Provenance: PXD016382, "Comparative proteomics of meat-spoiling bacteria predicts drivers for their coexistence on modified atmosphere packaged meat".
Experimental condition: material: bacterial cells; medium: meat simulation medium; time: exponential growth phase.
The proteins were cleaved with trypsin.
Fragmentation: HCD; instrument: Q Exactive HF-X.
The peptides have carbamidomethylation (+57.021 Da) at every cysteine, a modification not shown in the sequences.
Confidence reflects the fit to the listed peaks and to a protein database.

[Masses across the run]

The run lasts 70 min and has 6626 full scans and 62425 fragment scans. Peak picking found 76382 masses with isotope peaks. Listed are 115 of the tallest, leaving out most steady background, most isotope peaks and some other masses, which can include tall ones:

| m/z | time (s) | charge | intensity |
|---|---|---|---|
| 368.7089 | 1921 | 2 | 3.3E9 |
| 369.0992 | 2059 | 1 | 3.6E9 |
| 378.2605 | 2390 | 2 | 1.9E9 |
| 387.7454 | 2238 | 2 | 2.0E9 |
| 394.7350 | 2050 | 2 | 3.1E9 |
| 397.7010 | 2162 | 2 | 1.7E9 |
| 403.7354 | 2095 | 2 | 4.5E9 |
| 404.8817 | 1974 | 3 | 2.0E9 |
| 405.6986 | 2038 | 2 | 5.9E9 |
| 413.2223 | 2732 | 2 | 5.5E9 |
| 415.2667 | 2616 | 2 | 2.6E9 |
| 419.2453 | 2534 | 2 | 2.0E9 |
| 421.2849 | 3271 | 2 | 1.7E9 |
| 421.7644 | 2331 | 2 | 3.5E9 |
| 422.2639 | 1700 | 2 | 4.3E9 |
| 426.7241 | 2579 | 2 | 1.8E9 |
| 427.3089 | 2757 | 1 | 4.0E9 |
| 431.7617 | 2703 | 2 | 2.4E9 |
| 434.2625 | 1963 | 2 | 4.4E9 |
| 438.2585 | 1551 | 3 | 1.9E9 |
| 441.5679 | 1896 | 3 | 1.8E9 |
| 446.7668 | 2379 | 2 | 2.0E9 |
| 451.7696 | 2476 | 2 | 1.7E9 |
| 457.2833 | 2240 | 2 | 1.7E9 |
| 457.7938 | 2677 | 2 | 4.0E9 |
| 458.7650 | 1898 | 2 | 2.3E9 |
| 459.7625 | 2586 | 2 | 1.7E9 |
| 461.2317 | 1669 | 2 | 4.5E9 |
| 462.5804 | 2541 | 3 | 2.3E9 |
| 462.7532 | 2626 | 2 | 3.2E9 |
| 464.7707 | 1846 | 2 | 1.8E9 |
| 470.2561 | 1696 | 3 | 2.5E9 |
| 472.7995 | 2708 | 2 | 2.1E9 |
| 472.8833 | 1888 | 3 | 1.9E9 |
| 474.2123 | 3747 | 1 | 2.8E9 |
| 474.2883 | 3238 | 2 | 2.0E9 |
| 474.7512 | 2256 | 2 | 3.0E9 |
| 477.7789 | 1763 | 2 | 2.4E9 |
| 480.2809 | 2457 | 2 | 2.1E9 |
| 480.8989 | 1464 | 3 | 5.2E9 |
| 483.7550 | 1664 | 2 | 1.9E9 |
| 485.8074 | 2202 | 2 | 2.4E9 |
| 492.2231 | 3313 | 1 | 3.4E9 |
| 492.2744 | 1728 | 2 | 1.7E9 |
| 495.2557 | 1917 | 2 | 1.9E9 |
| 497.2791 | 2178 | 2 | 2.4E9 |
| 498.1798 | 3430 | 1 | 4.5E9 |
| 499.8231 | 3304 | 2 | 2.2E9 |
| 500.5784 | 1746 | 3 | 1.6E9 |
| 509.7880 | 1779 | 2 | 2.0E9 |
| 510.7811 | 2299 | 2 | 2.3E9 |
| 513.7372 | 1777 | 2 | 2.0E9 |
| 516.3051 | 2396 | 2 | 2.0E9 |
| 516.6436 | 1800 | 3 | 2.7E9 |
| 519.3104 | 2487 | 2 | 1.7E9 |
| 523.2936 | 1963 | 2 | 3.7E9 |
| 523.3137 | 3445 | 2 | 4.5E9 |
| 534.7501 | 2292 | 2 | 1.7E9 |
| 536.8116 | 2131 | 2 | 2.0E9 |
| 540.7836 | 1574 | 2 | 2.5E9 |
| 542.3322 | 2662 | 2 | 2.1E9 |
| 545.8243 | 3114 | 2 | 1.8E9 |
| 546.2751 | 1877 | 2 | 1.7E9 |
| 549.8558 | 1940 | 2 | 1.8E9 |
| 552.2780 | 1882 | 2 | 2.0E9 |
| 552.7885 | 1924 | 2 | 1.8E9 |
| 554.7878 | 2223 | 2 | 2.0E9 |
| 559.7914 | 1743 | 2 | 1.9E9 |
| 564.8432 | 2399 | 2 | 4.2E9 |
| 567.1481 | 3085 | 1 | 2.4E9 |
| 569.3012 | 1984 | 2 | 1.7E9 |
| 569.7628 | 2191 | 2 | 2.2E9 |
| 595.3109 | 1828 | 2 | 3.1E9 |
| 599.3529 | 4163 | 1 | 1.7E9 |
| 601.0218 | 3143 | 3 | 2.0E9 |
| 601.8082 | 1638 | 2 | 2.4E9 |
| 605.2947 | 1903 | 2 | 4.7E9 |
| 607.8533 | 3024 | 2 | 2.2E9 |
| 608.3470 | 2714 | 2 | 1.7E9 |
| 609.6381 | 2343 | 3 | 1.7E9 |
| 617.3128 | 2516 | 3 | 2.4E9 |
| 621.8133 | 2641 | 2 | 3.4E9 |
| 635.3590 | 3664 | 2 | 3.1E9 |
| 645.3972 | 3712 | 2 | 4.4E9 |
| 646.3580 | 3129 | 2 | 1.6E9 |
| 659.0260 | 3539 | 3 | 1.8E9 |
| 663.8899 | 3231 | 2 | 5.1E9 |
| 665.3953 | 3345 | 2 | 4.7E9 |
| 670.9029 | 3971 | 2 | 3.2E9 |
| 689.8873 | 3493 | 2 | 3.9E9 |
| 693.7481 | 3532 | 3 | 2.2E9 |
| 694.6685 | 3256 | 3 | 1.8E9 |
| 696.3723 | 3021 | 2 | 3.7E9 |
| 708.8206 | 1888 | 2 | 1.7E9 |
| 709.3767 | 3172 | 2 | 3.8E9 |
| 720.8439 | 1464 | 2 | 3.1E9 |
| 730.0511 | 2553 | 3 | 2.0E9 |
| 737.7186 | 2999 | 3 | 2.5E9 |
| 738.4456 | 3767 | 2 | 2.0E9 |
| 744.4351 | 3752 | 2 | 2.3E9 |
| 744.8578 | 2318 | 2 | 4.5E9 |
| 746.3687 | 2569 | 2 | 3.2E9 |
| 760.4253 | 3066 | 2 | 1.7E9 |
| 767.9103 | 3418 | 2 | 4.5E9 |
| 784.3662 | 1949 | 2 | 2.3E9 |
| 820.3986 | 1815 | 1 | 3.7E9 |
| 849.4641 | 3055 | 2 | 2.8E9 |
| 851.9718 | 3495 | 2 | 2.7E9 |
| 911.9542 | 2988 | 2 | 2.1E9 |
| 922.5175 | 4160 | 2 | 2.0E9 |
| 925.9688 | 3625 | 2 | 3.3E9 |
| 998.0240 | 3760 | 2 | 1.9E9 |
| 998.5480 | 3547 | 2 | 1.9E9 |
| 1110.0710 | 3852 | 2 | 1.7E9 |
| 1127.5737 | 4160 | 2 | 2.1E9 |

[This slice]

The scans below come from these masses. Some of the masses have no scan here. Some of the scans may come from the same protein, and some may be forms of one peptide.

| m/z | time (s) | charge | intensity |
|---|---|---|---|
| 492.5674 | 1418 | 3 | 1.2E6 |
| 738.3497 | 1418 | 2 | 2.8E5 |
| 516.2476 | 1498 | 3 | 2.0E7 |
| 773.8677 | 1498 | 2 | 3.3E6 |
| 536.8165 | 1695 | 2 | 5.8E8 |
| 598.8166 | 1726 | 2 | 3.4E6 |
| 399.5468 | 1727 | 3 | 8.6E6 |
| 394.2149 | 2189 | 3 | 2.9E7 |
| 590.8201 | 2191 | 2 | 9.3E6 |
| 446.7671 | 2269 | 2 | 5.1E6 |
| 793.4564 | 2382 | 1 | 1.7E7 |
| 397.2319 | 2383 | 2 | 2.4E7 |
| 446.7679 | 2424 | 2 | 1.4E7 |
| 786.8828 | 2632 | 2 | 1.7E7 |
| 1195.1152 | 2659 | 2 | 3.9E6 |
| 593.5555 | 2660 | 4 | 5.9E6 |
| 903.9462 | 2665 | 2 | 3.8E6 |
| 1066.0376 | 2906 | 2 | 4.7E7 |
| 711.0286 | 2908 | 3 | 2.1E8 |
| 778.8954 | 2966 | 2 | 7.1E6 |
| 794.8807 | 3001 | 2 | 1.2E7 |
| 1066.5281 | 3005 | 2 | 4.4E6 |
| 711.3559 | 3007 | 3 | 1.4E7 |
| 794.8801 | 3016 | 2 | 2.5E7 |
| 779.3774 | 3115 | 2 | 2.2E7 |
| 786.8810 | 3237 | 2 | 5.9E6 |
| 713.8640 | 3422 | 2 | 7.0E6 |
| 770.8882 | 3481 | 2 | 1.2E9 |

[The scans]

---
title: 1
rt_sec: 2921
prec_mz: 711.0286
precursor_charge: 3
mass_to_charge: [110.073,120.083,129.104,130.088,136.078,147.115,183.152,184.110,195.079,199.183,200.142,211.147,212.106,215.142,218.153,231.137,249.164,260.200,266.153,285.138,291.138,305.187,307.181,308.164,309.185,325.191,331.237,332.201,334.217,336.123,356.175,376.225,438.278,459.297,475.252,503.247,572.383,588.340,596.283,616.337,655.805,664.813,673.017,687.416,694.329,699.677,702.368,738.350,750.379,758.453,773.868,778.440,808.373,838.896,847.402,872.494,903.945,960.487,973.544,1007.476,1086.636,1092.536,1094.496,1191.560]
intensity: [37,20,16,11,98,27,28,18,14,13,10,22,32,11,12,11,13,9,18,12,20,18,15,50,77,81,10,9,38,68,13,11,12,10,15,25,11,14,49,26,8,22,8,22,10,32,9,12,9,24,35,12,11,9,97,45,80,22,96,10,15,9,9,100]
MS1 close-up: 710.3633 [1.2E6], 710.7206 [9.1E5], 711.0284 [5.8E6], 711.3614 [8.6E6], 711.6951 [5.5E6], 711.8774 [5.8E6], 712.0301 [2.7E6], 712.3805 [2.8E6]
Possible peptides:
1) NPIIFAFHPSAQNCSAASAK (prob. 99%)
From: Aldehyde-alcohol dehydrogenase (adhE, A0AAW9JXB7)
Ions assigned: 1191.560 [y(12)], 847.402 [y(16)^2], 325.191 [b(3)], 903.945 [y(17)^2], 308.164 [b(3)-NH3], 596.283 [y(12)^2], 110.073 [immonium H], 773.868 [y(15)^2], 212.106 [b(2)], 183.152 [internal-PI-CO], 147.115 [y(1)], 503.247 [internal-FAFH], 664.813 [y(13)^2], 211.147 [internal-PI], 960.487 [y(18)^2], 120.083 [immonium F], 184.110 [a(2)], 305.187 [y(3)], 129.104 [y(1)-H2O], 307.181 [b(3)-H2O], 195.079 [b(2)-NH3], 356.175 [internal-AFH], 738.350 [y(14)^2], 285.138 [internal-FH], 438.278 [b(4)], 218.153 [y(2)], 130.088 [y(1)-NH3], 376.225 [y(4)], 808.373 [y(8)], 1007.476 [y(10)], 200.142 [y(2)-H2O], 694.329 [y(7)], 1094.496 [y(11)], 838.896 [y(16)-NH3^2], 332.201 [internal-IFA], 655.805 [y(13)-H2O^2], 673.017 [y(19)^3]
Probably mixed in: GDYLTNADIQALK [z=2] - 260.200 [y(2)], 331.237 [y(3)], 336.123 [b(3)], 459.297 [y(4)], 572.383 [y(5)], 687.416 [y(6)], 758.453 [y(7)], 872.494 [y(8)], 973.544 [y(9)], 1086.636 [y(10)]

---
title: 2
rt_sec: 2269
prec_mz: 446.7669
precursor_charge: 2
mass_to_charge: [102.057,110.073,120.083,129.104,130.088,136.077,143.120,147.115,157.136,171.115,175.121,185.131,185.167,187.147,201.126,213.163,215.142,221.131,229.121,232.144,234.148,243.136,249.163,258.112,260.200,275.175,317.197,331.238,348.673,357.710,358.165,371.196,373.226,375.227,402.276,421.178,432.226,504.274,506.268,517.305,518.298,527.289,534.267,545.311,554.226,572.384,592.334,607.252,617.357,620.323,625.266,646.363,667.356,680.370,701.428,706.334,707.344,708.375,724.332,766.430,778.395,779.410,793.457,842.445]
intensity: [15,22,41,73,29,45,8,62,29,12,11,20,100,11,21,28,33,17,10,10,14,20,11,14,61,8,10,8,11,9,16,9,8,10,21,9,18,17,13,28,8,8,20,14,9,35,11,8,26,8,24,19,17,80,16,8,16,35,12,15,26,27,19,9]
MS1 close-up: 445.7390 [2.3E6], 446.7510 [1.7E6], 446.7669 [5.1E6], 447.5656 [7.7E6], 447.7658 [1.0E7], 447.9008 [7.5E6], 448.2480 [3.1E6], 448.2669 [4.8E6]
Possible peptides:
1) VLYDAAIK (prob. 99%)
From: Aldehyde-alcohol dehydrogenase (adhE, A0AAW9JXB7)
Ions assigned: 185.167 [a(2)], 680.370 [y(6)], 129.104 [y(1)-H2O], 147.115 [y(1)], 260.200 [y(2)], 136.077 [immonium Y], 130.088 [y(1)-NH3], 517.305 [y(5)], 213.163 [b(2)], 402.276 [y(4)], 793.457 [y(7)], 258.112 [internal-DAA], 421.178 [internal-YDAA], 371.196 [internal-DAAI], 331.238 [y(3)]
Probably mixed in: TGEHEAVLEDLK [z=3] - 375.227 [y(3)], 504.274 [y(4)], 554.226 [b(5)], 617.357 [y(5)], 625.266 [b(6)], 724.332 [b(7)]

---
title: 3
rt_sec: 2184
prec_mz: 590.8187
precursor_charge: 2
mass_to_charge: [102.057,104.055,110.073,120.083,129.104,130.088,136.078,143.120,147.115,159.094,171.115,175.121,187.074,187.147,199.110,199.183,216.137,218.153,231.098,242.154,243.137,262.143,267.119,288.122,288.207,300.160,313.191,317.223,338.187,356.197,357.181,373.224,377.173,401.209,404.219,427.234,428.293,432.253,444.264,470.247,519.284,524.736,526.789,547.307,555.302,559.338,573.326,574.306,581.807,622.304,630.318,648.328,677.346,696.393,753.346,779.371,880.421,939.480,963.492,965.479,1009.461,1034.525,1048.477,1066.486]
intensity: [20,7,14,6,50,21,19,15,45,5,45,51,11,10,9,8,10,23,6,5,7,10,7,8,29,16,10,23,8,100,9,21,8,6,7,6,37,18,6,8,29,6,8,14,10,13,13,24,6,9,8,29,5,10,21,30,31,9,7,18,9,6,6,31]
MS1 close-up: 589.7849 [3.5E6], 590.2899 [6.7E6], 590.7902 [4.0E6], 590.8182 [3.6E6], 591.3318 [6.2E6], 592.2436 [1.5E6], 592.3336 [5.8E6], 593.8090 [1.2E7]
Possible peptides:
1) AGLDQHMPLAK (prob. 99%)
From: Aldehyde-alcohol dehydrogenase (adhE, A0AAW9JXB7)
Ions assigned: 129.104 [y(1)-H2O], 147.115 [y(1)], 428.293 [y(4)], 218.153 [y(2)], 130.088 [y(1)-NH3], 753.346 [b(7)], 110.073 [immonium H], 559.338 [y(5)], 555.302 [y(10)^2], 696.393 [y(6)], 622.304 [b(6)], 939.480 [y(8)], 357.181 [b(4)], 526.789 [y(9)^2], 470.247 [y(8)^2], 377.173 [b(7)^2], 963.492 [b(9)], 104.055 [immonium M], 404.219 [y(7)-NH3^2], 581.807 [precursor-H2O^2], 1034.525 [b(10)], 242.154 [b(3)]

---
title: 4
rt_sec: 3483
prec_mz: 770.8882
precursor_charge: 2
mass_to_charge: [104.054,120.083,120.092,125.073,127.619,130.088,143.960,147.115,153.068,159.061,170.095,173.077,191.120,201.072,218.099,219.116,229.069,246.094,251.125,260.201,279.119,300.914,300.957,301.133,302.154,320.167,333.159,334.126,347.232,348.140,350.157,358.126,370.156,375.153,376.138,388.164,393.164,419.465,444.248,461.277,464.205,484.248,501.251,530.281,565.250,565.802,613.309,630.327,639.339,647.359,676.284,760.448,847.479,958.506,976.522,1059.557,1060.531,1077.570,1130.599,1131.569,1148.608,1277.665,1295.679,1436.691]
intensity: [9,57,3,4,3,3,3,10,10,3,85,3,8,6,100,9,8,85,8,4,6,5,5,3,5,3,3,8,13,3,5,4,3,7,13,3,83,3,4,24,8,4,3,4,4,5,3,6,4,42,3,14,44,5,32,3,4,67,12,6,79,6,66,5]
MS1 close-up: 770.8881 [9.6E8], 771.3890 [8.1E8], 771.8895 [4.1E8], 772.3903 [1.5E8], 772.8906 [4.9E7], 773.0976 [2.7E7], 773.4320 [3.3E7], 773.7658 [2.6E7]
Possible peptides:
1) NMFATESIWNSIK (prob. 99%)
From: Aldehyde-alcohol dehydrogenase (adhE, A0AAW9JXB7)
Ions assigned: 218.099 [a(2)], 246.094 [b(2)], 393.164 [b(3)], 1148.608 [y(10)], 1077.570 [y(9)], 1295.679 [y(11)], 120.083 [immonium F], 847.479 [y(7)], 647.359 [y(5)], 976.522 [y(8)], 461.277 [y(4)], 760.448 [y(6)], 376.138 [b(3)-NH3], 347.232 [y(3)], 1130.599 [y(10)-H2O], 147.115 [y(1)], 219.116 [internal-FA], 104.054 [immonium M], 229.069 [b(2)-NH3], 251.125 [internal-MF-CO], 464.205 [b(4)], 191.120 [internal-FA-CO], 375.153 [b(3)-H2O], 1277.665 [y(11)-H2O], 630.327 [y(5)-NH3], 279.119 [internal-MF], 565.802 [y(10)-H2O^2], 958.506 [y(8)-H2O], 350.157 [internal-MFA], 302.154 [internal-FAT-H2O], 639.339 [y(11)-H2O^2], 444.248 [y(4)-NH3], 530.281 [y(9)-H2O^2], 565.250 [b(5)], 260.201 [y(2)], 130.088 [y(1)-NH3], 388.164 [internal-WNS], 301.133 [internal-WN], 501.251 [internal-SIWN], 370.156 [internal-WNS-H2O], 320.167 [internal-FAT], 1059.557 [y(9)-H2O], 676.284 [b(6)-H2O]

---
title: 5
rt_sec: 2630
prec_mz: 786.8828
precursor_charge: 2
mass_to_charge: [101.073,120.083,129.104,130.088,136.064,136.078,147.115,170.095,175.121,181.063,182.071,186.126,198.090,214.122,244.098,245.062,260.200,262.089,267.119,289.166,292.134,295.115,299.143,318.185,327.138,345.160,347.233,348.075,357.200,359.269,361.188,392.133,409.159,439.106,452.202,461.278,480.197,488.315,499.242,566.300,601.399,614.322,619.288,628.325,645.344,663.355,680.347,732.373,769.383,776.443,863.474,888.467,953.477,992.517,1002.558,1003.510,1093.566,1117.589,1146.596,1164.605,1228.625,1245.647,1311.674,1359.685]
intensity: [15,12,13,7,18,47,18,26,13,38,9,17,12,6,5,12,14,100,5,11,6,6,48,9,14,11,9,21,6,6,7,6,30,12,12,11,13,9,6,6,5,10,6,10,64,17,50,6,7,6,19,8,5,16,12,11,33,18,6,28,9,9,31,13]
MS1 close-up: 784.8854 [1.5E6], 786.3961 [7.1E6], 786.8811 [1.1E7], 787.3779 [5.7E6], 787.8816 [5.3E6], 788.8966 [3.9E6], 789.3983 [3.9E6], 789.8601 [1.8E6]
Compared with scan 4, this peptide measures about 31.99 Da heavier. Recurring here: that scan's y(1), y(2), y(3) and y(4).
Possible peptides:
1) NM[Oxidation]FATESIW[Oxidation]NSIK (prob. 90%)
From: Aldehyde-alcohol dehydrogenase (adhE, A0AAW9JXB7)
Ions assigned: 262.089 [b(2)], 645.344 [y(5)-H2O], 1093.566 [y(9)], 1311.674 [y(11)], 409.159 [b(3)], 1164.605 [y(10)], 863.474 [y(7)], 147.115 [y(1)], 663.355 [y(5)], 992.517 [y(8)], 260.200 [y(2)], 480.197 [b(4)], 129.104 [y(1)-H2O], 120.083 [immonium F], 198.090 [b(2)-CH4SO], 245.062 [b(2)-NH3], 452.202 [a(4)], 345.160 [b(3)-CH4SO], 461.278 [y(4)], 347.233 [y(3)], 130.088 [y(1)-NH3], 295.115 [internal-M[Oxidation]F], 392.133 [b(3)-NH3], 776.443 [y(6)], 1146.596 [y(10)-H2O], 267.119 [internal-M[Oxidation]F-CO]

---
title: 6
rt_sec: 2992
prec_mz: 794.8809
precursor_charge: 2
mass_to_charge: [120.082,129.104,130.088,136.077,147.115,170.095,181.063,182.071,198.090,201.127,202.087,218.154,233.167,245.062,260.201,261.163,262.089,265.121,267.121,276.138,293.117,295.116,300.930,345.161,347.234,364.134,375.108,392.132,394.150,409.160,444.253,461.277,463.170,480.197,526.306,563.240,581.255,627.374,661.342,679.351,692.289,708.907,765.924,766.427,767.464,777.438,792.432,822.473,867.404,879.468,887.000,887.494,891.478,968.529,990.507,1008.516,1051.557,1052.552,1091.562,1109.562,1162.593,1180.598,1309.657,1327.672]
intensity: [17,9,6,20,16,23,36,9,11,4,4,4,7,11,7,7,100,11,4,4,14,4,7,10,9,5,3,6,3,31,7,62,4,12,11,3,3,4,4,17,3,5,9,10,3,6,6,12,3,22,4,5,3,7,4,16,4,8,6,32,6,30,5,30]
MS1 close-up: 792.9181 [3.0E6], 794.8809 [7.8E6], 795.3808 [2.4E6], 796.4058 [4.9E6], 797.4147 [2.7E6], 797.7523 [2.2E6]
Compared with scan 5, the neutral mass is about 16.00 Da heavier. Recurring here: that scan's b(2), b(3), b(4), y(1), y(2), y(3) and y(4). Moved by the same mass: scan 5's y(5) to 679.351, y(6) to 792.432, y(7) to 879.468, y(8) to 1008.516, y(9) to 1109.562.
Possible peptides:
1) NM[Oxidation]FATESIW[Dioxidation]NSIK (prob. 90%)
From: Aldehyde-alcohol dehydrogenase (adhE, A0AAW9JXB7)
Ions assigned: 262.089 [b(2)], 461.277 [y(4)], 1109.562 [y(9)], 409.160 [b(3)], 1327.672 [y(11)], 1180.598 [y(10)], 879.468 [y(7)], 120.082 [immonium F], 679.351 [y(5)], 147.115 [y(1)], 1008.516 [y(8)], 480.197 [b(4)], 245.062 [b(2)-NH3], 198.090 [b(2)-CH4SO], 345.161 [b(3)-CH4SO], 129.104 [y(1)-H2O], 347.234 [y(3)], 260.201 [y(2)], 444.253 [y(4)-NH3], 1162.593 [y(10)-H2O], 392.132 [b(3)-NH3], 130.088 [y(1)-NH3], 792.432 [y(6)], 1309.657 [y(11)-H2O], 990.507 [y(8)-H2O], 661.342 [y(5)-H2O], 463.170 [b(4)-NH3], 295.116 [internal-M[Oxidation]F], 267.121 [internal-M[Oxidation]F-CO], 202.087 [internal-NS], 201.127 [internal-SI], 563.240 [b(5)-H2O]

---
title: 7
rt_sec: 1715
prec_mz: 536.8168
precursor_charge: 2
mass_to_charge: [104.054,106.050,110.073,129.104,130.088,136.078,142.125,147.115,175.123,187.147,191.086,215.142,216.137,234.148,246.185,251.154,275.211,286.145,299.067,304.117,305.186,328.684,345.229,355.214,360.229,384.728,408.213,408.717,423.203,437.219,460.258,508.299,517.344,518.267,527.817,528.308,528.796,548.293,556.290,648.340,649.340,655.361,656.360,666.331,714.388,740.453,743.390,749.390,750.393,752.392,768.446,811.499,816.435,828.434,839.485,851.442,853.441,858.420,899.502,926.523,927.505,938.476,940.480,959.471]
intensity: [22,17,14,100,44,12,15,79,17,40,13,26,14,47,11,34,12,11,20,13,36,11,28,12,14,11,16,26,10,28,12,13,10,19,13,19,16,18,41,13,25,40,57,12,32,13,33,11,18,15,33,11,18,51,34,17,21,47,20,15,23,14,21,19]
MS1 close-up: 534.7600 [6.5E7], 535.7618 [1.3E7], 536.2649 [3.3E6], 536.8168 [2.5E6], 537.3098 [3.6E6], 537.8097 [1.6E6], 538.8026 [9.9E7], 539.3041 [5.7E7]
Possible peptides:
1) RAVNDVIASK (prob. 99%)
From: Aldehyde-alcohol dehydrogenase (adhE, A0AAW9JXB7)
Ions assigned: 129.104 [y(1)-H2O], 147.115 [y(1)], 234.148 [y(2)], 130.088 [y(1)-NH3], 556.290 [b(5)], 655.361 [b(6)], 305.186 [y(3)], 839.485 [b(8)], 768.446 [b(7)], 899.502 [y(9)-NH3], 528.308 [precursor-NH3^2], 926.523 [b(9)], 216.137 [y(2)-H2O], 527.817 [precursor-H2O^2], 740.453 [a(7)], 384.728 [b(7)^2], 517.344 [y(5)]
Probably mixed in: LRSEIDNVK [z=2] - 246.185 [y(2)], 360.229 [y(3)], 714.388 [b(6)], 828.434 [b(7)], 927.505 [b(8)]

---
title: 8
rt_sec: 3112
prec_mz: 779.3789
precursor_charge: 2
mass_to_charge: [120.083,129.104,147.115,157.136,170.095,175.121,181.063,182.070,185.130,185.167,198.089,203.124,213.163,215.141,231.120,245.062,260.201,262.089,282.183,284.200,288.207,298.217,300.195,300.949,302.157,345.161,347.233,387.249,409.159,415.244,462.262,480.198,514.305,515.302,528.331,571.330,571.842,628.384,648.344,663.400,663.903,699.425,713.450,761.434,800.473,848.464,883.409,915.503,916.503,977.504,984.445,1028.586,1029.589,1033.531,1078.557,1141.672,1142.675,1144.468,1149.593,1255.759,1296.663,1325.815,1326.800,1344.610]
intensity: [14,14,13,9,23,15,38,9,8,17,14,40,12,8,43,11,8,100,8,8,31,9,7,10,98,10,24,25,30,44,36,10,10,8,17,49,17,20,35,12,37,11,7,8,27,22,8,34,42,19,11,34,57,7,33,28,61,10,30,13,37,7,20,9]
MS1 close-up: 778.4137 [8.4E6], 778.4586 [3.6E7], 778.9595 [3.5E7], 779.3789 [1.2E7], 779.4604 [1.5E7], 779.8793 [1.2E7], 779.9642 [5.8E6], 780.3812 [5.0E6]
Against scan 5, this peptide measures about 15.01 Da lighter. Recurring here: scan 5's b(2), b(3), b(4), y(1), y(2) and y(3). Moved by the same mass: that scan's y(5) to 648.344, y(6) to 761.434, y(7) to 848.464, y(8) to 977.504, y(9) to 1078.557.
Possible peptides:
1) NM[Oxidation]FATESIWN[Deamidated]SIK (prob. 99%)
From: Aldehyde-alcohol dehydrogenase (adhE, A0AAW9JXB7)
Ions assigned: 262.089 [b(2)], 1296.663 [y(11)], 462.262 [y(4)], 648.344 [y(5)], 1078.557 [y(9)], 1149.593 [y(10)], 409.159 [b(3)], 347.233 [y(3)], 848.464 [y(7)], 977.504 [y(8)], 129.104 [y(1)-H2O], 120.083 [immonium F], 198.089 [b(2)-CH4SO], 147.115 [y(1)], 245.062 [b(2)-NH3], 480.198 [b(4)], 345.161 [b(3)-CH4SO], 761.434 [y(6)], 260.201 [y(2)]

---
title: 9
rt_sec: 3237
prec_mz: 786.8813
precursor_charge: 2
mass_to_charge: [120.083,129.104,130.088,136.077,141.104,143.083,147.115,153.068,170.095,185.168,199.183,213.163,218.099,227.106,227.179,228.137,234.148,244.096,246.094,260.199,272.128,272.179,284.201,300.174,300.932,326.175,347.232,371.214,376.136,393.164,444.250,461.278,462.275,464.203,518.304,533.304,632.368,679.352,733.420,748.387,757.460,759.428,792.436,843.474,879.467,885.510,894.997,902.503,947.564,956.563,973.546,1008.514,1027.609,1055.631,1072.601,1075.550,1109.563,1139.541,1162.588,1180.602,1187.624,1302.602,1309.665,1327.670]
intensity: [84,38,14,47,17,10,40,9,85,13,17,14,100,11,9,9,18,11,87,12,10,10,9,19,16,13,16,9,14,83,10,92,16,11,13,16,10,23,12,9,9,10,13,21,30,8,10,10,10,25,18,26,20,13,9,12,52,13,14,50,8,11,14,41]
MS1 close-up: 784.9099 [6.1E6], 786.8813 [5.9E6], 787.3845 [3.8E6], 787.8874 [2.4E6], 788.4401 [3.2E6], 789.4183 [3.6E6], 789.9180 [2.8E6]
Against scan 6, this peptide measures about 16.00 Da lighter. Shared peaks include that scan's y(4), y(5), y(6), y(7), y(8), y(9), y(10) and y(11). Shifted by that mass: that scan's b(2) to 246.094, b(3) to 393.164, b(4) to 464.203.
Possible peptides:
1) NMFATESIW[Dioxidation]NSIK (prob. 90%)
From: Aldehyde-alcohol dehydrogenase (adhE, A0AAW9JXB7)
Ions assigned: 218.099 [a(2)], 461.278 [y(4)], 246.094 [b(2)], 120.083 [immonium F], 393.164 [b(3)], 1109.563 [y(9)], 1180.602 [y(10)], 1327.670 [y(11)], 147.115 [y(1)], 129.104 [y(1)-H2O], 879.467 [y(7)], 1008.514 [y(8)], 679.352 [y(5)], 347.232 [y(3)], 376.136 [b(3)-NH3], 1309.665 [y(11)-H2O], 1162.588 [y(10)-H2O], 130.088 [y(1)-NH3], 792.436 [y(6)], 260.199 [y(2)], 464.203 [b(4)], 444.250 [y(4)-NH3]

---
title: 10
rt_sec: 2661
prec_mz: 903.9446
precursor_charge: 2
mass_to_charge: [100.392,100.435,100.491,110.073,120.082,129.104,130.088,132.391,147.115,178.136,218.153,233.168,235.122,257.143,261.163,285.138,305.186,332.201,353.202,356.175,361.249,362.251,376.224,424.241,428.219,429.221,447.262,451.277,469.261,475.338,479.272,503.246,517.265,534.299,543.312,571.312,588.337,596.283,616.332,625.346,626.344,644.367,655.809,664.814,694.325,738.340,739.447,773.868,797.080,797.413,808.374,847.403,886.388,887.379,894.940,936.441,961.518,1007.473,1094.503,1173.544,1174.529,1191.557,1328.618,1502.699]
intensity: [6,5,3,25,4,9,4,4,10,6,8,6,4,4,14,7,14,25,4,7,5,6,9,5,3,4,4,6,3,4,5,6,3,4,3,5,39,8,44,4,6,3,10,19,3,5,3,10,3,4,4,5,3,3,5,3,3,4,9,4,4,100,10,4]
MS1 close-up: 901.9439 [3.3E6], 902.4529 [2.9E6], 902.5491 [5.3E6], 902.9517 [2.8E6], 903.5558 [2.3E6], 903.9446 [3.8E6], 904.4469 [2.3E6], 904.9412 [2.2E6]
Against scan 1, this peptide measures about 324.19 Da lighter. The peaks in common include scan 1's y(8), y(10), y(11), y(12), y(12)^2, y(13)^2, y(15)^2 and y(16)^2.
Possible peptides:
1) IFAFHPSAQNCSAASAK (prob. 99%)
From: Aldehyde-alcohol dehydrogenase (adhE, A0AAW9JXB7)
Ions assigned: 1191.557 [y(12)], 616.332 [b(5)], 588.337 [a(5)], 110.073 [immonium H], 332.201 [b(3)], 664.814 [y(13)^2], 261.163 [b(2)], 305.186 [y(3)], 147.115 [y(1)], 773.868 [y(15)^2], 655.809 [y(13)-H2O^2], 1328.618 [y(13)], 1094.503 [y(11)], 129.104 [y(1)-H2O], 376.224 [y(4)], 596.283 [y(12)^2], 218.153 [y(2)], 285.138 [internal-FH], 356.175 [internal-AFH], 233.168 [a(2)], 503.246 [internal-FAFH], 451.277 [a(4)], 847.403 [y(16)^2], 894.940 [precursor-H2O^2], 479.272 [b(4)], 120.082 [immonium F], 808.374 [y(8)], 235.122 [internal-HP], 1502.699 [b(14)], 1007.473 [y(10)], 1173.544 [y(12)-H2O], 257.143 [internal-FH-CO], 130.088 [y(1)-NH3], 534.299 [y(6)], 447.262 [y(5)], 1174.529 [y(12)-NH3], 936.441 [y(9)], 694.325 [y(7)], 517.265 [y(6)-NH3]

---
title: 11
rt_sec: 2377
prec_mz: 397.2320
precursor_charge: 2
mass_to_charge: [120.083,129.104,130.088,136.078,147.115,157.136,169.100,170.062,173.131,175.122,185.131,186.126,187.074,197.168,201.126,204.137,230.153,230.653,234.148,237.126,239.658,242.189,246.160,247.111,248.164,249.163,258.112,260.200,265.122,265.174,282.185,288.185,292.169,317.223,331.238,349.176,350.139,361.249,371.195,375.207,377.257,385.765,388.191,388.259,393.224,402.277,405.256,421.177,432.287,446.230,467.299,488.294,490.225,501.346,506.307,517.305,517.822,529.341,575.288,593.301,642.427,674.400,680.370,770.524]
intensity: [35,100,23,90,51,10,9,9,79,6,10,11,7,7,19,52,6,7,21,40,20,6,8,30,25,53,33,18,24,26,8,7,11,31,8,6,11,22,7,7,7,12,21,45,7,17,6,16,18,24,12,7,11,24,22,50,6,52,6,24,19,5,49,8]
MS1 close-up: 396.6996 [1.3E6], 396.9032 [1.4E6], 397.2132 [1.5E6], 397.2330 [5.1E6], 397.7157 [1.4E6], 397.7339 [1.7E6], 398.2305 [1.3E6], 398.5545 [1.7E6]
Relative to scan 2, this peptide measures about 99.07 Da lighter. Recurring here: that scan's y(1), y(2), y(3), y(4), y(5) and y(6).
Possible peptides:
1) LYDAAIK (prob. 99%)
From: Aldehyde-alcohol dehydrogenase (adhE, A0AAW9JXB7)
Ions assigned: 129.104 [y(1)-H2O], 136.078 [immonium Y], 249.163 [a(2)], 147.115 [y(1)], 517.305 [y(5)], 680.370 [y(6)], 258.112 [internal-DAA], 130.088 [y(1)-NH3], 260.200 [y(2)], 402.277 [y(4)], 421.177 [internal-YDAA], 350.139 [internal-YDA], 331.238 [y(3)], 371.195 [internal-DAAI], 242.189 [y(2)-H2O]

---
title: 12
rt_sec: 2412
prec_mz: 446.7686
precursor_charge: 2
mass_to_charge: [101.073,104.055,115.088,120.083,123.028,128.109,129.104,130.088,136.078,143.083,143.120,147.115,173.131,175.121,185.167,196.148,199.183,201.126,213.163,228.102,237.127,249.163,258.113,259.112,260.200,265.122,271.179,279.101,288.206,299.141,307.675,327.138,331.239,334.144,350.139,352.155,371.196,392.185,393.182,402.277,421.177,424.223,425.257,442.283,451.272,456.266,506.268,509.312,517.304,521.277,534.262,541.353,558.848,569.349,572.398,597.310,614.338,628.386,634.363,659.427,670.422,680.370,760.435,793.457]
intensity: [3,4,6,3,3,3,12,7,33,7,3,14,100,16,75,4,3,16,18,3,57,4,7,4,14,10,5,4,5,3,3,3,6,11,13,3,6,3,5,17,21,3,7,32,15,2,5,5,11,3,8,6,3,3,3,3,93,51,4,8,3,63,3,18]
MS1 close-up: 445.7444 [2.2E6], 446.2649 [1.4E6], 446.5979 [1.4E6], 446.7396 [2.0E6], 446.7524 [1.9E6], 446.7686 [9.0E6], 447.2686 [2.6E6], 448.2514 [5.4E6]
The same precursor as scan 2, but 2 min later. The peaks in common include scan 2's b(2), y(1), y(2), y(3), y(4), y(5), y(6) and y(7).
Possible peptides:
1) VLYDAAIK (prob. 99%)
From: Aldehyde-alcohol dehydrogenase (adhE, A0AAW9JXB7)
Ions assigned: 185.167 [a(2)], 680.370 [y(6)], 136.078 [immonium Y], 421.177 [internal-YDAA], 793.457 [y(7)], 213.163 [b(2)], 402.277 [y(4)], 147.115 [y(1)], 260.200 [y(2)], 350.139 [internal-YDA], 129.104 [y(1)-H2O], 517.304 [y(5)], 258.113 [internal-DAA], 130.088 [y(1)-NH3], 371.196 [internal-DAAI], 331.239 [y(3)], 392.185 [internal-LYD]

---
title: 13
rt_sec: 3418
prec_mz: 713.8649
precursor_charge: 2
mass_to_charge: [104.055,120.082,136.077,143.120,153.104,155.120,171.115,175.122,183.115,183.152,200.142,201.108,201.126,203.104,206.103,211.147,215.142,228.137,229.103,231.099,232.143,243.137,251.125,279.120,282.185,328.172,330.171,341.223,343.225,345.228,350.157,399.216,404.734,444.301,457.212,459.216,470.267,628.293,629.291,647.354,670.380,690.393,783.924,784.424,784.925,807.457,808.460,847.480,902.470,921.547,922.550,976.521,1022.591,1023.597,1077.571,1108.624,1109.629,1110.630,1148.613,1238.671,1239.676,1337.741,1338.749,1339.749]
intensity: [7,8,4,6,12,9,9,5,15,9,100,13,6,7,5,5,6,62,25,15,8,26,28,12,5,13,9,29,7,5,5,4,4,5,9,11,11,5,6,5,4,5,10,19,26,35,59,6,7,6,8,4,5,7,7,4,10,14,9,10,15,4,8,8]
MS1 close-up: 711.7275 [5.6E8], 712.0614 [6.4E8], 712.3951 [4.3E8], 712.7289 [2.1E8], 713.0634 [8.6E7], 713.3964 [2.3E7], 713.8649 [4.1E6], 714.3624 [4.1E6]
Relative to scan 4, the neutral mass is about 114.05 Da lighter. Shared peaks include that scan's y(5), y(7), y(8), y(9) and y(10). Shifted by that mass: scan 4's b(3) to 279.120 (b(2) here), b(4) to 350.157 (b(3) here).
Possible peptides:
1) MFATESIWNSIK (prob. 75%)
From: Aldehyde-alcohol dehydrogenase (adhE, A0AAW9JXB7), if the peptide is right
Ions assigned: 251.125 [a(2)], 279.120 [b(2)], 1148.613 [y(10)], 120.082 [immonium F], 104.055 [immonium M], 1077.571 [y(9)], 847.480 [y(7)], 350.157 [b(3)], 647.354 [y(5)], 976.521 [y(8)]

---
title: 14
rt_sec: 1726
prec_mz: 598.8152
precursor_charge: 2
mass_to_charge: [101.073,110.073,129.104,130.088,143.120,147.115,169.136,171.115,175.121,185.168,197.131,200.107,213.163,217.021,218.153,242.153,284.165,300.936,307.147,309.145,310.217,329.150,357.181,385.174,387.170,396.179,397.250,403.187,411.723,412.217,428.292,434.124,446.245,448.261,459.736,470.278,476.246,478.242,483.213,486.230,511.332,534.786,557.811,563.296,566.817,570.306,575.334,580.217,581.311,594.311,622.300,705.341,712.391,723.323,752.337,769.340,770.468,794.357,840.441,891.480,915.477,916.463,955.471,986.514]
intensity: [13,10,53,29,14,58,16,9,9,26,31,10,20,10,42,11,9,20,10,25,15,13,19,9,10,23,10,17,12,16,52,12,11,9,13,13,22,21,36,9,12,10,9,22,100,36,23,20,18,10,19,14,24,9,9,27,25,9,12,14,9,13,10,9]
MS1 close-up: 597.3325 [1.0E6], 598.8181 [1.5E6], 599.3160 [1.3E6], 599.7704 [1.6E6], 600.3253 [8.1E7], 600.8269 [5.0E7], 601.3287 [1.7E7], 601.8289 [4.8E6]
Relative to scan 3, this peptide measures about 15.99 Da heavier. Recurring here: scan 3's b(3), b(4), b(6), y(1), y(2) and y(4). Shifted by that mass, divided by the ion's charge: that scan's b(7) to 769.340, b(7)^2 to 385.174, y(5) to 575.334, y(6) to 712.391, y(8) to 955.471.
Possible peptides:
1) AGLDQHM[Oxidation]PLAK (prob. 99%)
From: Aldehyde-alcohol dehydrogenase (adhE, A0AAW9JXB7)
Ions assigned: 566.817 [precursor-CH4SO^2], 147.115 [y(1)], 129.104 [y(1)-H2O], 428.292 [y(4)], 218.153 [y(2)], 130.088 [y(1)-NH3], 769.340 [b(7)], 712.391 [y(6)], 575.334 [y(5)], 563.296 [y(10)^2], 478.242 [y(8)^2], 622.300 [b(6)], 357.181 [b(4)], 412.217 [y(7)-NH3^2], 891.480 [y(8)-CH4SO], 705.341 [b(7)-CH4SO], 101.073 [a(2)], 511.332 [y(5)-CH4SO], 840.441 [y(7)], 242.153 [b(3)], 446.245 [y(8)-CH4SO^2], 534.786 [y(9)^2], 594.311 [a(6)], 110.073 [immonium H], 955.471 [y(8)], 915.477 [b(9)-CH4SO], 385.174 [b(7)^2], 986.514 [b(10)-CH4SO]

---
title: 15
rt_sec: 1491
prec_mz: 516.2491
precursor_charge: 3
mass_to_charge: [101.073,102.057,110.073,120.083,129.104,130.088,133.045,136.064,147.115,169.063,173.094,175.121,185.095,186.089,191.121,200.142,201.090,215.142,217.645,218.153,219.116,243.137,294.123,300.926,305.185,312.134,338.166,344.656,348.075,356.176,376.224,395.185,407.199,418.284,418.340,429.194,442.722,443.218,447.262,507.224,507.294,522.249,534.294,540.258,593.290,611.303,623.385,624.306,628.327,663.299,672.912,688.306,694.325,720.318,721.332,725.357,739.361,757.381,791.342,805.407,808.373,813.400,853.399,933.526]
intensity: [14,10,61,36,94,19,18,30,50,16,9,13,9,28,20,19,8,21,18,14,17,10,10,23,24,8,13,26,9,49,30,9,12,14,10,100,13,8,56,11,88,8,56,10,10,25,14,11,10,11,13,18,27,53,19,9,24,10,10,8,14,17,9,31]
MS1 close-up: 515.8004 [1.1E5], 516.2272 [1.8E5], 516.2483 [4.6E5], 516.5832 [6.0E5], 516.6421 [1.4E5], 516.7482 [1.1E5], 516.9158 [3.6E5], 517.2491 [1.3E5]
Compared with scan 10, this peptide measures about 260.15 Da lighter. Recurring here: that scan's y(1), y(2), y(3), y(4), y(5), y(6), y(7) and y(8). Shifted by that mass: scan 10's b(4) to 219.116 (b(2) here), b(5) to 356.176 (b(3) here).
Possible peptides:
1) AFHPSAQNCSAASAK (prob. 99%)
From: Aldehyde-alcohol dehydrogenase (adhE, A0AAW9JXB7)
Ions assigned: 129.104 [y(1)-H2O], 110.073 [immonium H], 447.262 [y(5)], 534.294 [y(6)], 147.115 [y(1)], 356.176 [b(3)], 120.083 [immonium F], 376.224 [y(4)], 694.325 [y(7)], 611.303 [b(6)], 739.361 [b(7)], 305.185 [y(3)], 191.121 [a(2)], 130.088 [y(1)-NH3], 200.142 [y(2)-H2O], 133.045 [immonium C(cam)], 219.116 [b(2)], 218.153 [y(2)], 808.373 [y(8)], 101.073 [immonium Q], 338.166 [b(3)-H2O], 507.224 [b(9)^2], 540.258 [b(5)], 791.342 [y(8)-NH3], 593.290 [b(6)-H2O], 185.095 [internal-PS], 853.399 [b(8)], 522.249 [b(5)-H2O]

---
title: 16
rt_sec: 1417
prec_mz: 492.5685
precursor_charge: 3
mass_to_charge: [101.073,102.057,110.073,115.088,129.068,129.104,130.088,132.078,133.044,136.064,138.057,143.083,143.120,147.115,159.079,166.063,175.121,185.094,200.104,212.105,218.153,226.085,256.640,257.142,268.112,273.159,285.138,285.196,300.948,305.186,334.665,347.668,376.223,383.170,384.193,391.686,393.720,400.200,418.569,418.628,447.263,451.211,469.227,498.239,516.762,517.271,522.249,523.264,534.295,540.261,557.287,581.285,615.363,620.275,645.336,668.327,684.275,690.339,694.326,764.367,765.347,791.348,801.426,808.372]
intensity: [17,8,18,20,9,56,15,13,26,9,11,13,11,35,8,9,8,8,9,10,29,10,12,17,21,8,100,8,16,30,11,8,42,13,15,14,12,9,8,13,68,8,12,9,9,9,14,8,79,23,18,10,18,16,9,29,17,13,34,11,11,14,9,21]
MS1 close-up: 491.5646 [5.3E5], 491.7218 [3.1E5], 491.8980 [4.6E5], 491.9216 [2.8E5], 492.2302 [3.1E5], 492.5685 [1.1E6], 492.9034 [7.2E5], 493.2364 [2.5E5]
Compared with scan 15, this peptide measures about 71.04 Da lighter. Shared peaks include scan 15's y(1), y(2), y(3), y(4), y(5), y(6), y(7) and y(8). Moved by the same mass: scan 15's b(3) to 285.138 (b(2) here), b(5) to 469.227 (b(4) here), b(6) to 540.261 (b(5) here), b(7) to 668.327 (b(6) here).
Possible peptides:
1) FHPSAQNCSAASAK (prob. 99%)
From: Aldehyde-alcohol dehydrogenase (adhE, A0AAW9JXB7)
Ions assigned: 285.138 [b(2)], 534.295 [y(6)], 447.263 [y(5)], 129.104 [y(1)-H2O], 376.223 [y(4)], 147.115 [y(1)], 694.326 [y(7)], 305.186 [y(3)], 218.153 [y(2)], 668.327 [b(6)], 133.044 [immonium C(cam)], 540.261 [b(5)], 808.372 [y(8)], 115.088 [internal-AA-CO], 110.073 [immonium H], 101.073 [immonium Q], 257.142 [a(2)], 384.193 [internal-PSAQ], 130.088 [y(1)-NH3], 522.249 [b(5)-H2O], 791.348 [y(8)-NH3], 391.686 [b(7)^2], 143.083 [internal-AA], 383.170 [b(7)-NH3^2], 469.227 [b(4)], 764.367 [b(7)-H2O], 334.665 [b(6)^2], 765.347 [b(7)-NH3], 517.271 [y(6)-NH3], 498.239 [internal-PSAQN], 200.104 [internal-AQ], 347.668 [y(7)^2], 185.094 [internal-PS], 159.079 [internal-SA], 451.211 [b(4)-H2O]

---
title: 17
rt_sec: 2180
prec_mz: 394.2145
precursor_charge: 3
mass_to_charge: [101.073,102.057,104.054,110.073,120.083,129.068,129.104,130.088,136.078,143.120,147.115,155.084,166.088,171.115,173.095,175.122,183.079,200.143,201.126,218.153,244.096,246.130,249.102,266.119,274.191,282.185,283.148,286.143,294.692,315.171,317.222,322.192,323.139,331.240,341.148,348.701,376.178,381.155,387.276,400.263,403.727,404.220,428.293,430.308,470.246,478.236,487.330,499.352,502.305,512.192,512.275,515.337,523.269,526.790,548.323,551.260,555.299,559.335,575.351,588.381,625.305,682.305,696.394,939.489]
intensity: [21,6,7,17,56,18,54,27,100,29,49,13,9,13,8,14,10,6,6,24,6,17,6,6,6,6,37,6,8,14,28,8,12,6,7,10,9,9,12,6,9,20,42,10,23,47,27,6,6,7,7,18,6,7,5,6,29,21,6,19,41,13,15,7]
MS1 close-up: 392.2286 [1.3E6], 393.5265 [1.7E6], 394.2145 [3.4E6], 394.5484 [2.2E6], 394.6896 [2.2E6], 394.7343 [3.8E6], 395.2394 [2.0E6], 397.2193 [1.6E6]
The same neutral mass as scan 3, at another charge and at about the same time. The peaks in common include scan 3's y(2), y(4), y(5), y(6), y(8), y(8)^2, y(9)^2 and y(10)^2.
Possible peptides:
1) AGLDQHMPLAK (prob. 99%)
From: Aldehyde-alcohol dehydrogenase (adhE, A0AAW9JXB7)
Ions assigned: 129.104 [y(1)-H2O], 147.115 [y(1)], 428.293 [y(4)], 555.299 [y(10)^2], 130.088 [y(1)-NH3], 218.153 [y(2)], 470.246 [y(8)^2], 559.335 [y(5)], 101.073 [a(2)], 404.220 [y(7)-NH3^2], 129.068 [b(2)], 110.073 [immonium H], 696.394 [y(6)], 348.701 [y(6)^2], 381.155 [internal-DQH], 526.790 [y(9)^2], 939.489 [y(8)], 104.054 [immonium M], 200.143 [y(2)-H2O], 331.240 [y(3)], 201.126 [y(2)-NH3], 282.185 [internal-PLA], 286.143 [internal-GLD]

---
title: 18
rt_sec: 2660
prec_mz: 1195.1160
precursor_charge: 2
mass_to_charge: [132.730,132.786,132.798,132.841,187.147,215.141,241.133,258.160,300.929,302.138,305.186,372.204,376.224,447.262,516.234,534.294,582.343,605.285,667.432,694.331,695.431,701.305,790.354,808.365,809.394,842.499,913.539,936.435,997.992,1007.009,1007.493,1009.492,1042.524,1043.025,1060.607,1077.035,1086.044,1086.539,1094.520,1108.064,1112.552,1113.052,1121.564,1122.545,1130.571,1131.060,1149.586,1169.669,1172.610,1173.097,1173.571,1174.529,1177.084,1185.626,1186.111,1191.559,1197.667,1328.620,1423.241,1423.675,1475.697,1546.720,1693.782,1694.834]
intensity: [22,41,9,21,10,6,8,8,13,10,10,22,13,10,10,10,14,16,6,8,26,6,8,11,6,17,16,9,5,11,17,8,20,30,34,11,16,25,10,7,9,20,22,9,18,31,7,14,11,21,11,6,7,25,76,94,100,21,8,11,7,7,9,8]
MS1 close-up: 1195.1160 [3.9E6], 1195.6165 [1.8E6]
Possible peptides:
1) TRNPIIFAFHPSAQNCSAASAK via the M+1 peak (prob. 99%)
From: Aldehyde-alcohol dehydrogenase (adhE, A0AAW9JXB7)
Ions assigned: 1197.667 [b(10)], 1191.559 [y(12)], 1186.111 [precursor-NH3^2], 1060.607 [b(9)], 1043.025 [b(19)^2 M+1], 695.431 [b(6)], 1086.539 [b(20)^2 M+1], 372.204 [b(3)], 1121.564 [b(21)^2], 1328.620 [y(13)], 1113.052 [b(21)-NH3^2], 1042.524 [b(19)^2], 842.499 [b(7)], 913.539 [b(8)], 1086.044 [b(20)^2], 582.343 [b(5)], 1169.669 [a(10)], 376.224 [y(4)], 1077.035 [b(20)-H2O^2], 1007.009 [b(18)^2], 808.365 [y(8)], 534.294 [y(6)], 447.262 [y(5)], 305.186 [y(3)], 1693.782 [y(16)], 1112.552 [b(21)-H2O^2], 936.435 [y(9)], 258.160 [b(2)], 694.331 [y(7)], 241.133 [b(2)-NH3], 790.354 [y(8)-H2O], 1546.720 [y(15)], 1475.697 [y(14)], 1174.529 [y(12)-NH3], 667.432 [a(6)], 997.992 [b(18)-H2O^2]

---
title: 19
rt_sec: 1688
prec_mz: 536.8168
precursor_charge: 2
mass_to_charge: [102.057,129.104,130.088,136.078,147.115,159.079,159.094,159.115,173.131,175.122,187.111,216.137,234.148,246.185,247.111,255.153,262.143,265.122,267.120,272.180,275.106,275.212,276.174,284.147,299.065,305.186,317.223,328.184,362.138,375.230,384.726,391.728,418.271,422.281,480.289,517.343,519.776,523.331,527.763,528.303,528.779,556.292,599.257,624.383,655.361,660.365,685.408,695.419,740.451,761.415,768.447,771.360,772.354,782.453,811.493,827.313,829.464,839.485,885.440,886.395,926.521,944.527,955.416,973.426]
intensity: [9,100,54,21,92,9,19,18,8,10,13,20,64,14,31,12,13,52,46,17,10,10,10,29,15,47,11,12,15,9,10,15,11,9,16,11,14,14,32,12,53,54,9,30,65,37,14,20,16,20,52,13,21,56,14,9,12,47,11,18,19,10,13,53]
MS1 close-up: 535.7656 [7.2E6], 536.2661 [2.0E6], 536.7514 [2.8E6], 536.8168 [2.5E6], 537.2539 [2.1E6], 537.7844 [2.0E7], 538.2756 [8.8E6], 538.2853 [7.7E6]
Same precursor as scan 7 and at about the same time. The peaks in common include scan 7's b(7), b(7)^2, b(8), b(9), y(1), y(2), y(3) and y(5).
Possible peptides:
1) RAVNDVIASK (prob. 99%)
From: Aldehyde-alcohol dehydrogenase (adhE, A0AAW9JXB7)
Ions assigned: 129.104 [y(1)-H2O], 147.115 [y(1)], 655.361 [b(6)], 234.148 [y(2)], 130.088 [y(1)-NH3], 556.292 [b(5)], 768.447 [b(7)], 305.186 [y(3)], 839.485 [b(8)], 216.137 [y(2)-H2O], 926.521 [b(9)], 740.451 [a(7)], 811.493 [a(8)], 528.303 [precursor-NH3^2], 328.184 [b(6)^2], 418.271 [y(4)], 517.343 [y(5)], 384.726 [b(7)^2]
Probably mixed in: EYSATTFKK [z=2] - 275.212 [y(2)], 422.281 [y(3)], 523.331 [y(4)], 624.383 [y(5)], 695.419 [y(6)], 782.453 [y(7)]

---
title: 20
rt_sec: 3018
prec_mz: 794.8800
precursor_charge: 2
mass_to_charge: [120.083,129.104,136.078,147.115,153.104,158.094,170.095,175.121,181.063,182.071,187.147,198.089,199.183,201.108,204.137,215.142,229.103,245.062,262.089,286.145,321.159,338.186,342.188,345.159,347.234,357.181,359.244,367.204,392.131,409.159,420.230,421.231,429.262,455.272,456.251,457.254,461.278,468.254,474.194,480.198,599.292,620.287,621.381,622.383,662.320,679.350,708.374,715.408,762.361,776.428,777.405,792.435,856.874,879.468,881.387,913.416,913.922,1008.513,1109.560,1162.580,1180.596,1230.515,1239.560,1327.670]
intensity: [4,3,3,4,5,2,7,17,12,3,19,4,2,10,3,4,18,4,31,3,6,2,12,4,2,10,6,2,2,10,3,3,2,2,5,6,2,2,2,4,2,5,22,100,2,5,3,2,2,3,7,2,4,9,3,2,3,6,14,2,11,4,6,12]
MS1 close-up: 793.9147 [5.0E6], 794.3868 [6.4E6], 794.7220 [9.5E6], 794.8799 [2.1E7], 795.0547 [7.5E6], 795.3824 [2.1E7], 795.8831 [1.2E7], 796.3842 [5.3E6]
Same precursor as scan 6 and at about the same time. The peaks in common include scan 6's y(4), y(5), y(6), y(7), y(8), y(9), y(10) and y(11).
Possible peptides:
1) NM[Oxidation]FATESIW[Dioxidation]NSIK (prob. 90%)
From: Aldehyde-alcohol dehydrogenase (adhE, A0AAW9JXB7)
Ions assigned: 262.089 [b(2)], 1109.560 [y(9)], 1327.670 [y(11)], 1180.596 [y(10)], 409.159 [b(3)], 879.468 [y(7)], 1008.513 [y(8)], 679.350 [y(5)], 245.062 [b(2)-NH3], 120.083 [immonium F], 345.159 [b(3)-CH4SO], 147.115 [y(1)], 198.089 [b(2)-CH4SO], 480.198 [b(4)], 129.104 [y(1)-H2O], 792.435 [y(6)], 662.320 [y(5)-NH3], 461.278 [y(4)], 347.234 [y(3)], 392.131 [b(3)-NH3], 1162.580 [y(10)-H2O]

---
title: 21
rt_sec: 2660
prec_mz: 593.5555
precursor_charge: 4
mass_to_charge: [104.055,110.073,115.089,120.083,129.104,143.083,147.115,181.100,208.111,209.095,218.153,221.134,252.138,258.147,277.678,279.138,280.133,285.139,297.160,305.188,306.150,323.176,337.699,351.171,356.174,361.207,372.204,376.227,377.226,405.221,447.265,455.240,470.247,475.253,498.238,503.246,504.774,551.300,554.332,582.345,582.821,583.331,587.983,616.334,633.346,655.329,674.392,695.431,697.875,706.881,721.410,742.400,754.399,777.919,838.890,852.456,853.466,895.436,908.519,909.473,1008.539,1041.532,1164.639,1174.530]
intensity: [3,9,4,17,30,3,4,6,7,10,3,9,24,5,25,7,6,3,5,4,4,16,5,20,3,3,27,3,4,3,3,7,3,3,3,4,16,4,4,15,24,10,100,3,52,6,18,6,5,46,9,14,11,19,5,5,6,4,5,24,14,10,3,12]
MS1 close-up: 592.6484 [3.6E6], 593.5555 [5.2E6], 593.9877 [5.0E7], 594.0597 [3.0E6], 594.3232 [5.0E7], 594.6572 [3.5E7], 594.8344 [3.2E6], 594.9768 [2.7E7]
Possible peptides:
1) TRNPIIFAFHPSAQN[Ammonia-loss]CSAASAK (prob. 25%)
2) TRNPIIFAFHPSAQ[Ammonia-loss]NCSAASAK (prob. 10%)
From: Aldehyde-alcohol dehydrogenase (adhE, A0AAW9JXB7), if the peptide is right
Ions assigned, assuming the first: 129.104 [y(1)-H2O], 372.204 [b(3)], 120.083 [immonium F], 582.345 [b(5)], 1174.530 [y(12)], 110.073 [immonium H], 695.431 [b(6)], 838.890 [y(16)^2], 895.436 [y(17)^2], 147.115 [y(1)], 305.188 [y(3)], 447.265 [y(5)], 218.153 [y(2)], 376.227 [y(4)]

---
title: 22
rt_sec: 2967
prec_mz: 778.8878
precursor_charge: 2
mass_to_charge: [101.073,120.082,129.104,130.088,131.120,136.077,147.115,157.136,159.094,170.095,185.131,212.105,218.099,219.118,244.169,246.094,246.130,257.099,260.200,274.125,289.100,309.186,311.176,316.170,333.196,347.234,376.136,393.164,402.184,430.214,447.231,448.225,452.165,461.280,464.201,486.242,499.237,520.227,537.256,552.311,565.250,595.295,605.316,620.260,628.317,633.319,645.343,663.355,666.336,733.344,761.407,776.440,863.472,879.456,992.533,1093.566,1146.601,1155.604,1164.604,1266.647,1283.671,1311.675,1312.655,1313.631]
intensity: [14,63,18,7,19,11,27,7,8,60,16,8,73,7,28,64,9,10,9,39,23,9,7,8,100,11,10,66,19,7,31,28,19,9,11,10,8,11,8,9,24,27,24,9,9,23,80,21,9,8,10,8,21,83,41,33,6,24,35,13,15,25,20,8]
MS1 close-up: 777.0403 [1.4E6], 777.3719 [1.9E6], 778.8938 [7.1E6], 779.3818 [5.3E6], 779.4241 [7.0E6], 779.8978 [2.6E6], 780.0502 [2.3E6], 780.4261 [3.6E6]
Relative to scan 5, this peptide measures about 15.99 Da lighter. Shared peaks include that scan's y(3), y(4), y(5), y(6), y(7), y(9), y(10) and y(11). Moved by the same mass: that scan's b(2) to 246.094, b(3) to 393.164, b(4) to 464.201.
Possible peptides:
1) NMFATESIW[Oxidation]NSIK (prob. 90%)
From: Aldehyde-alcohol dehydrogenase (adhE, A0AAW9JXB7)
Ions assigned: 645.343 [y(5)-H2O], 218.099 [a(2)], 393.164 [b(3)], 246.094 [b(2)], 120.082 [immonium F], 1164.604 [y(10)], 1093.566 [y(9)], 147.115 [y(1)], 1311.675 [y(11)], 565.250 [b(5)], 863.472 [y(7)], 663.355 [y(5)], 129.104 [y(1)-H2O], 464.201 [b(4)], 347.234 [y(3)], 376.136 [b(3)-NH3], 461.280 [y(4)], 260.200 [y(2)], 316.170 [internal-IW[Oxidation]], 537.256 [a(5)], 159.094 [immonium W], 776.440 [y(6)], 130.088 [y(1)-NH3], 430.214 [internal-IW[Oxidation]N], 1146.601 [y(10)-H2O]

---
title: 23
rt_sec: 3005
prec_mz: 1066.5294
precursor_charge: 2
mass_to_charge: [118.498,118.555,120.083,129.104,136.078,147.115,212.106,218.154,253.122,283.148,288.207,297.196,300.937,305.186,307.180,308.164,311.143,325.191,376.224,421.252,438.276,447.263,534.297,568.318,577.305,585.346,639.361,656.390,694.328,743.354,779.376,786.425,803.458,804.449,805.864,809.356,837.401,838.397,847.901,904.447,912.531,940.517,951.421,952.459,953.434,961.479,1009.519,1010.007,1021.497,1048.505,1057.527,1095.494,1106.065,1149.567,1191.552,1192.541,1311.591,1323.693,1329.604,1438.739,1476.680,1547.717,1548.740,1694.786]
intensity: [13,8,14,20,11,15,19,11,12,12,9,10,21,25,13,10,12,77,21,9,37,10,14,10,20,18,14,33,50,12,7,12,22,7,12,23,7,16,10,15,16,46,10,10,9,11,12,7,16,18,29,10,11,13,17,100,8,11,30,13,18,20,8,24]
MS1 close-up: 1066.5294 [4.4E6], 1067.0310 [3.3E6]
Against scan 1, the neutral mass is about 0.98 Da heavier. The peaks in common include that scan's b(2), b(3), b(4), y(1), y(2), y(3), y(4) and y(7). Moved by the same mass, divided by the ion's charge: that scan's y(8) to 809.356, y(11) to 1095.494, y(12) to 1192.541, y(16)^2 to 847.901, y(17)^2 to 904.447.
Possible peptides:
1) NPIIFAFHPSAQN[Deamidated]CSAASAK (prob. 99%)
From: Aldehyde-alcohol dehydrogenase (adhE, A0AAW9JXB7)
Ions assigned: 1192.541 [y(12)], 325.191 [b(3)], 694.328 [y(7)], 940.517 [b(8)], 438.276 [b(4)], 656.390 [b(6)], 1329.604 [y(13)], 1057.527 [precursor-H2O^2], 305.186 [y(3)], 1694.786 [y(16)], 809.356 [y(8)], 803.458 [b(7)], 376.224 [y(4)], 129.104 [y(1)-H2O], 1547.717 [y(15)], 212.106 [b(2)], 1476.680 [y(14)], 585.346 [b(5)], 904.447 [y(17)^2], 147.115 [y(1)], 639.361 [b(6)-NH3], 120.083 [immonium F], 534.297 [y(6)], 1438.739 [b(13)], 307.180 [b(3)-H2O], 1009.519 [y(19)^2], 786.425 [b(7)-NH3], 218.154 [y(2)], 1323.693 [b(12)], 308.164 [b(3)-NH3], 1095.494 [y(11)], 952.459 [y(18)-NH3^2], 297.196 [a(3)], 847.901 [y(16)^2], 568.318 [b(5)-NH3], 447.263 [y(5)], 421.252 [b(4)-NH3], 1311.591 [y(13)-H2O]

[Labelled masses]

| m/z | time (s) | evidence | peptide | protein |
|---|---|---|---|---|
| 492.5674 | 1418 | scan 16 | FHPSAQNCSAASAK | adhE |
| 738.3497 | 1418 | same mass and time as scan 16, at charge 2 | FHPSAQNCSAASAK | adhE |
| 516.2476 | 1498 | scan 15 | AFHPSAQNCSAASAK | adhE |
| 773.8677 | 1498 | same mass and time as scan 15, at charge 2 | AFHPSAQNCSAASAK | adhE |
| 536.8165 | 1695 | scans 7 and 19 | RAVNDVIASK | adhE |
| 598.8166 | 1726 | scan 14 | AGLDQHM[Oxidation]PLAK | adhE |
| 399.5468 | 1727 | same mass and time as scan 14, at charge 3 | AGLDQHM[Oxidation]PLAK | adhE |
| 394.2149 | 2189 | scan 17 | AGLDQHMPLAK | adhE |
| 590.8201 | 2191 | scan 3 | AGLDQHMPLAK | adhE |
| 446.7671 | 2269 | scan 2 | VLYDAAIK | adhE |
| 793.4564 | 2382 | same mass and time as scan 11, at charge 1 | LYDAAIK | adhE |
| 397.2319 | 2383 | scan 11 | LYDAAIK | adhE |
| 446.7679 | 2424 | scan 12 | VLYDAAIK | adhE |
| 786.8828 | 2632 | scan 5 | NM[Oxidation]FATESIW[Oxidation]NSIK | adhE |
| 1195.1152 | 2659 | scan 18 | TRNPIIFAFHPSAQNCSAASAK via the M+1 peak | adhE |
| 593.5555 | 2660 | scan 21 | TRNPIIFAFHPSAQN[Ammonia-loss]CSAASAK (only a guess) | adhE, if the peptide is right |
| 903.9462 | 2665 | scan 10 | IFAFHPSAQNCSAASAK | adhE |
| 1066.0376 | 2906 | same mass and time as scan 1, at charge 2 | NPIIFAFHPSAQNCSAASAK | adhE |
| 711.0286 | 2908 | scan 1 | NPIIFAFHPSAQNCSAASAK | adhE |
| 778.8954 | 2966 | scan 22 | NMFATESIW[Oxidation]NSIK | adhE |
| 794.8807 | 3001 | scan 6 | NM[Oxidation]FATESIW[Dioxidation]NSIK | adhE |
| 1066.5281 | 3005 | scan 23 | NPIIFAFHPSAQN[Deamidated]CSAASAK | adhE |
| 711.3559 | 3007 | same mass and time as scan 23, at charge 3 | NPIIFAFHPSAQN[Deamidated]CSAASAK | adhE |
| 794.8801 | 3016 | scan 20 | NM[Oxidation]FATESIW[Dioxidation]NSIK | adhE |
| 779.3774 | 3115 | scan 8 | NM[Oxidation]FATESIWN[Deamidated]SIK | adhE |
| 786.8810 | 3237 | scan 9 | NMFATESIW[Dioxidation]NSIK | adhE |
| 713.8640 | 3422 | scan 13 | MFATESIWNSIK (uncertain) | adhE, if the peptide is right |
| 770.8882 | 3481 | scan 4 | NMFATESIWNSIK | adhE |

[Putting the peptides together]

- Scans 1, 2, 3, 4, 5, 6, 7, 8, 9, 10, 11, 12, 14, 15, 16, 17, 18, 19, 20, 22 and 23: 10 peptides of Aldehyde-alcohol dehydrogenase (adhE, A0AAW9JXB7). These scans cover residues 54-64, 82-94, 143-172 and 242-251 of its 869 residues. Scans 13 and 21 may belong here too.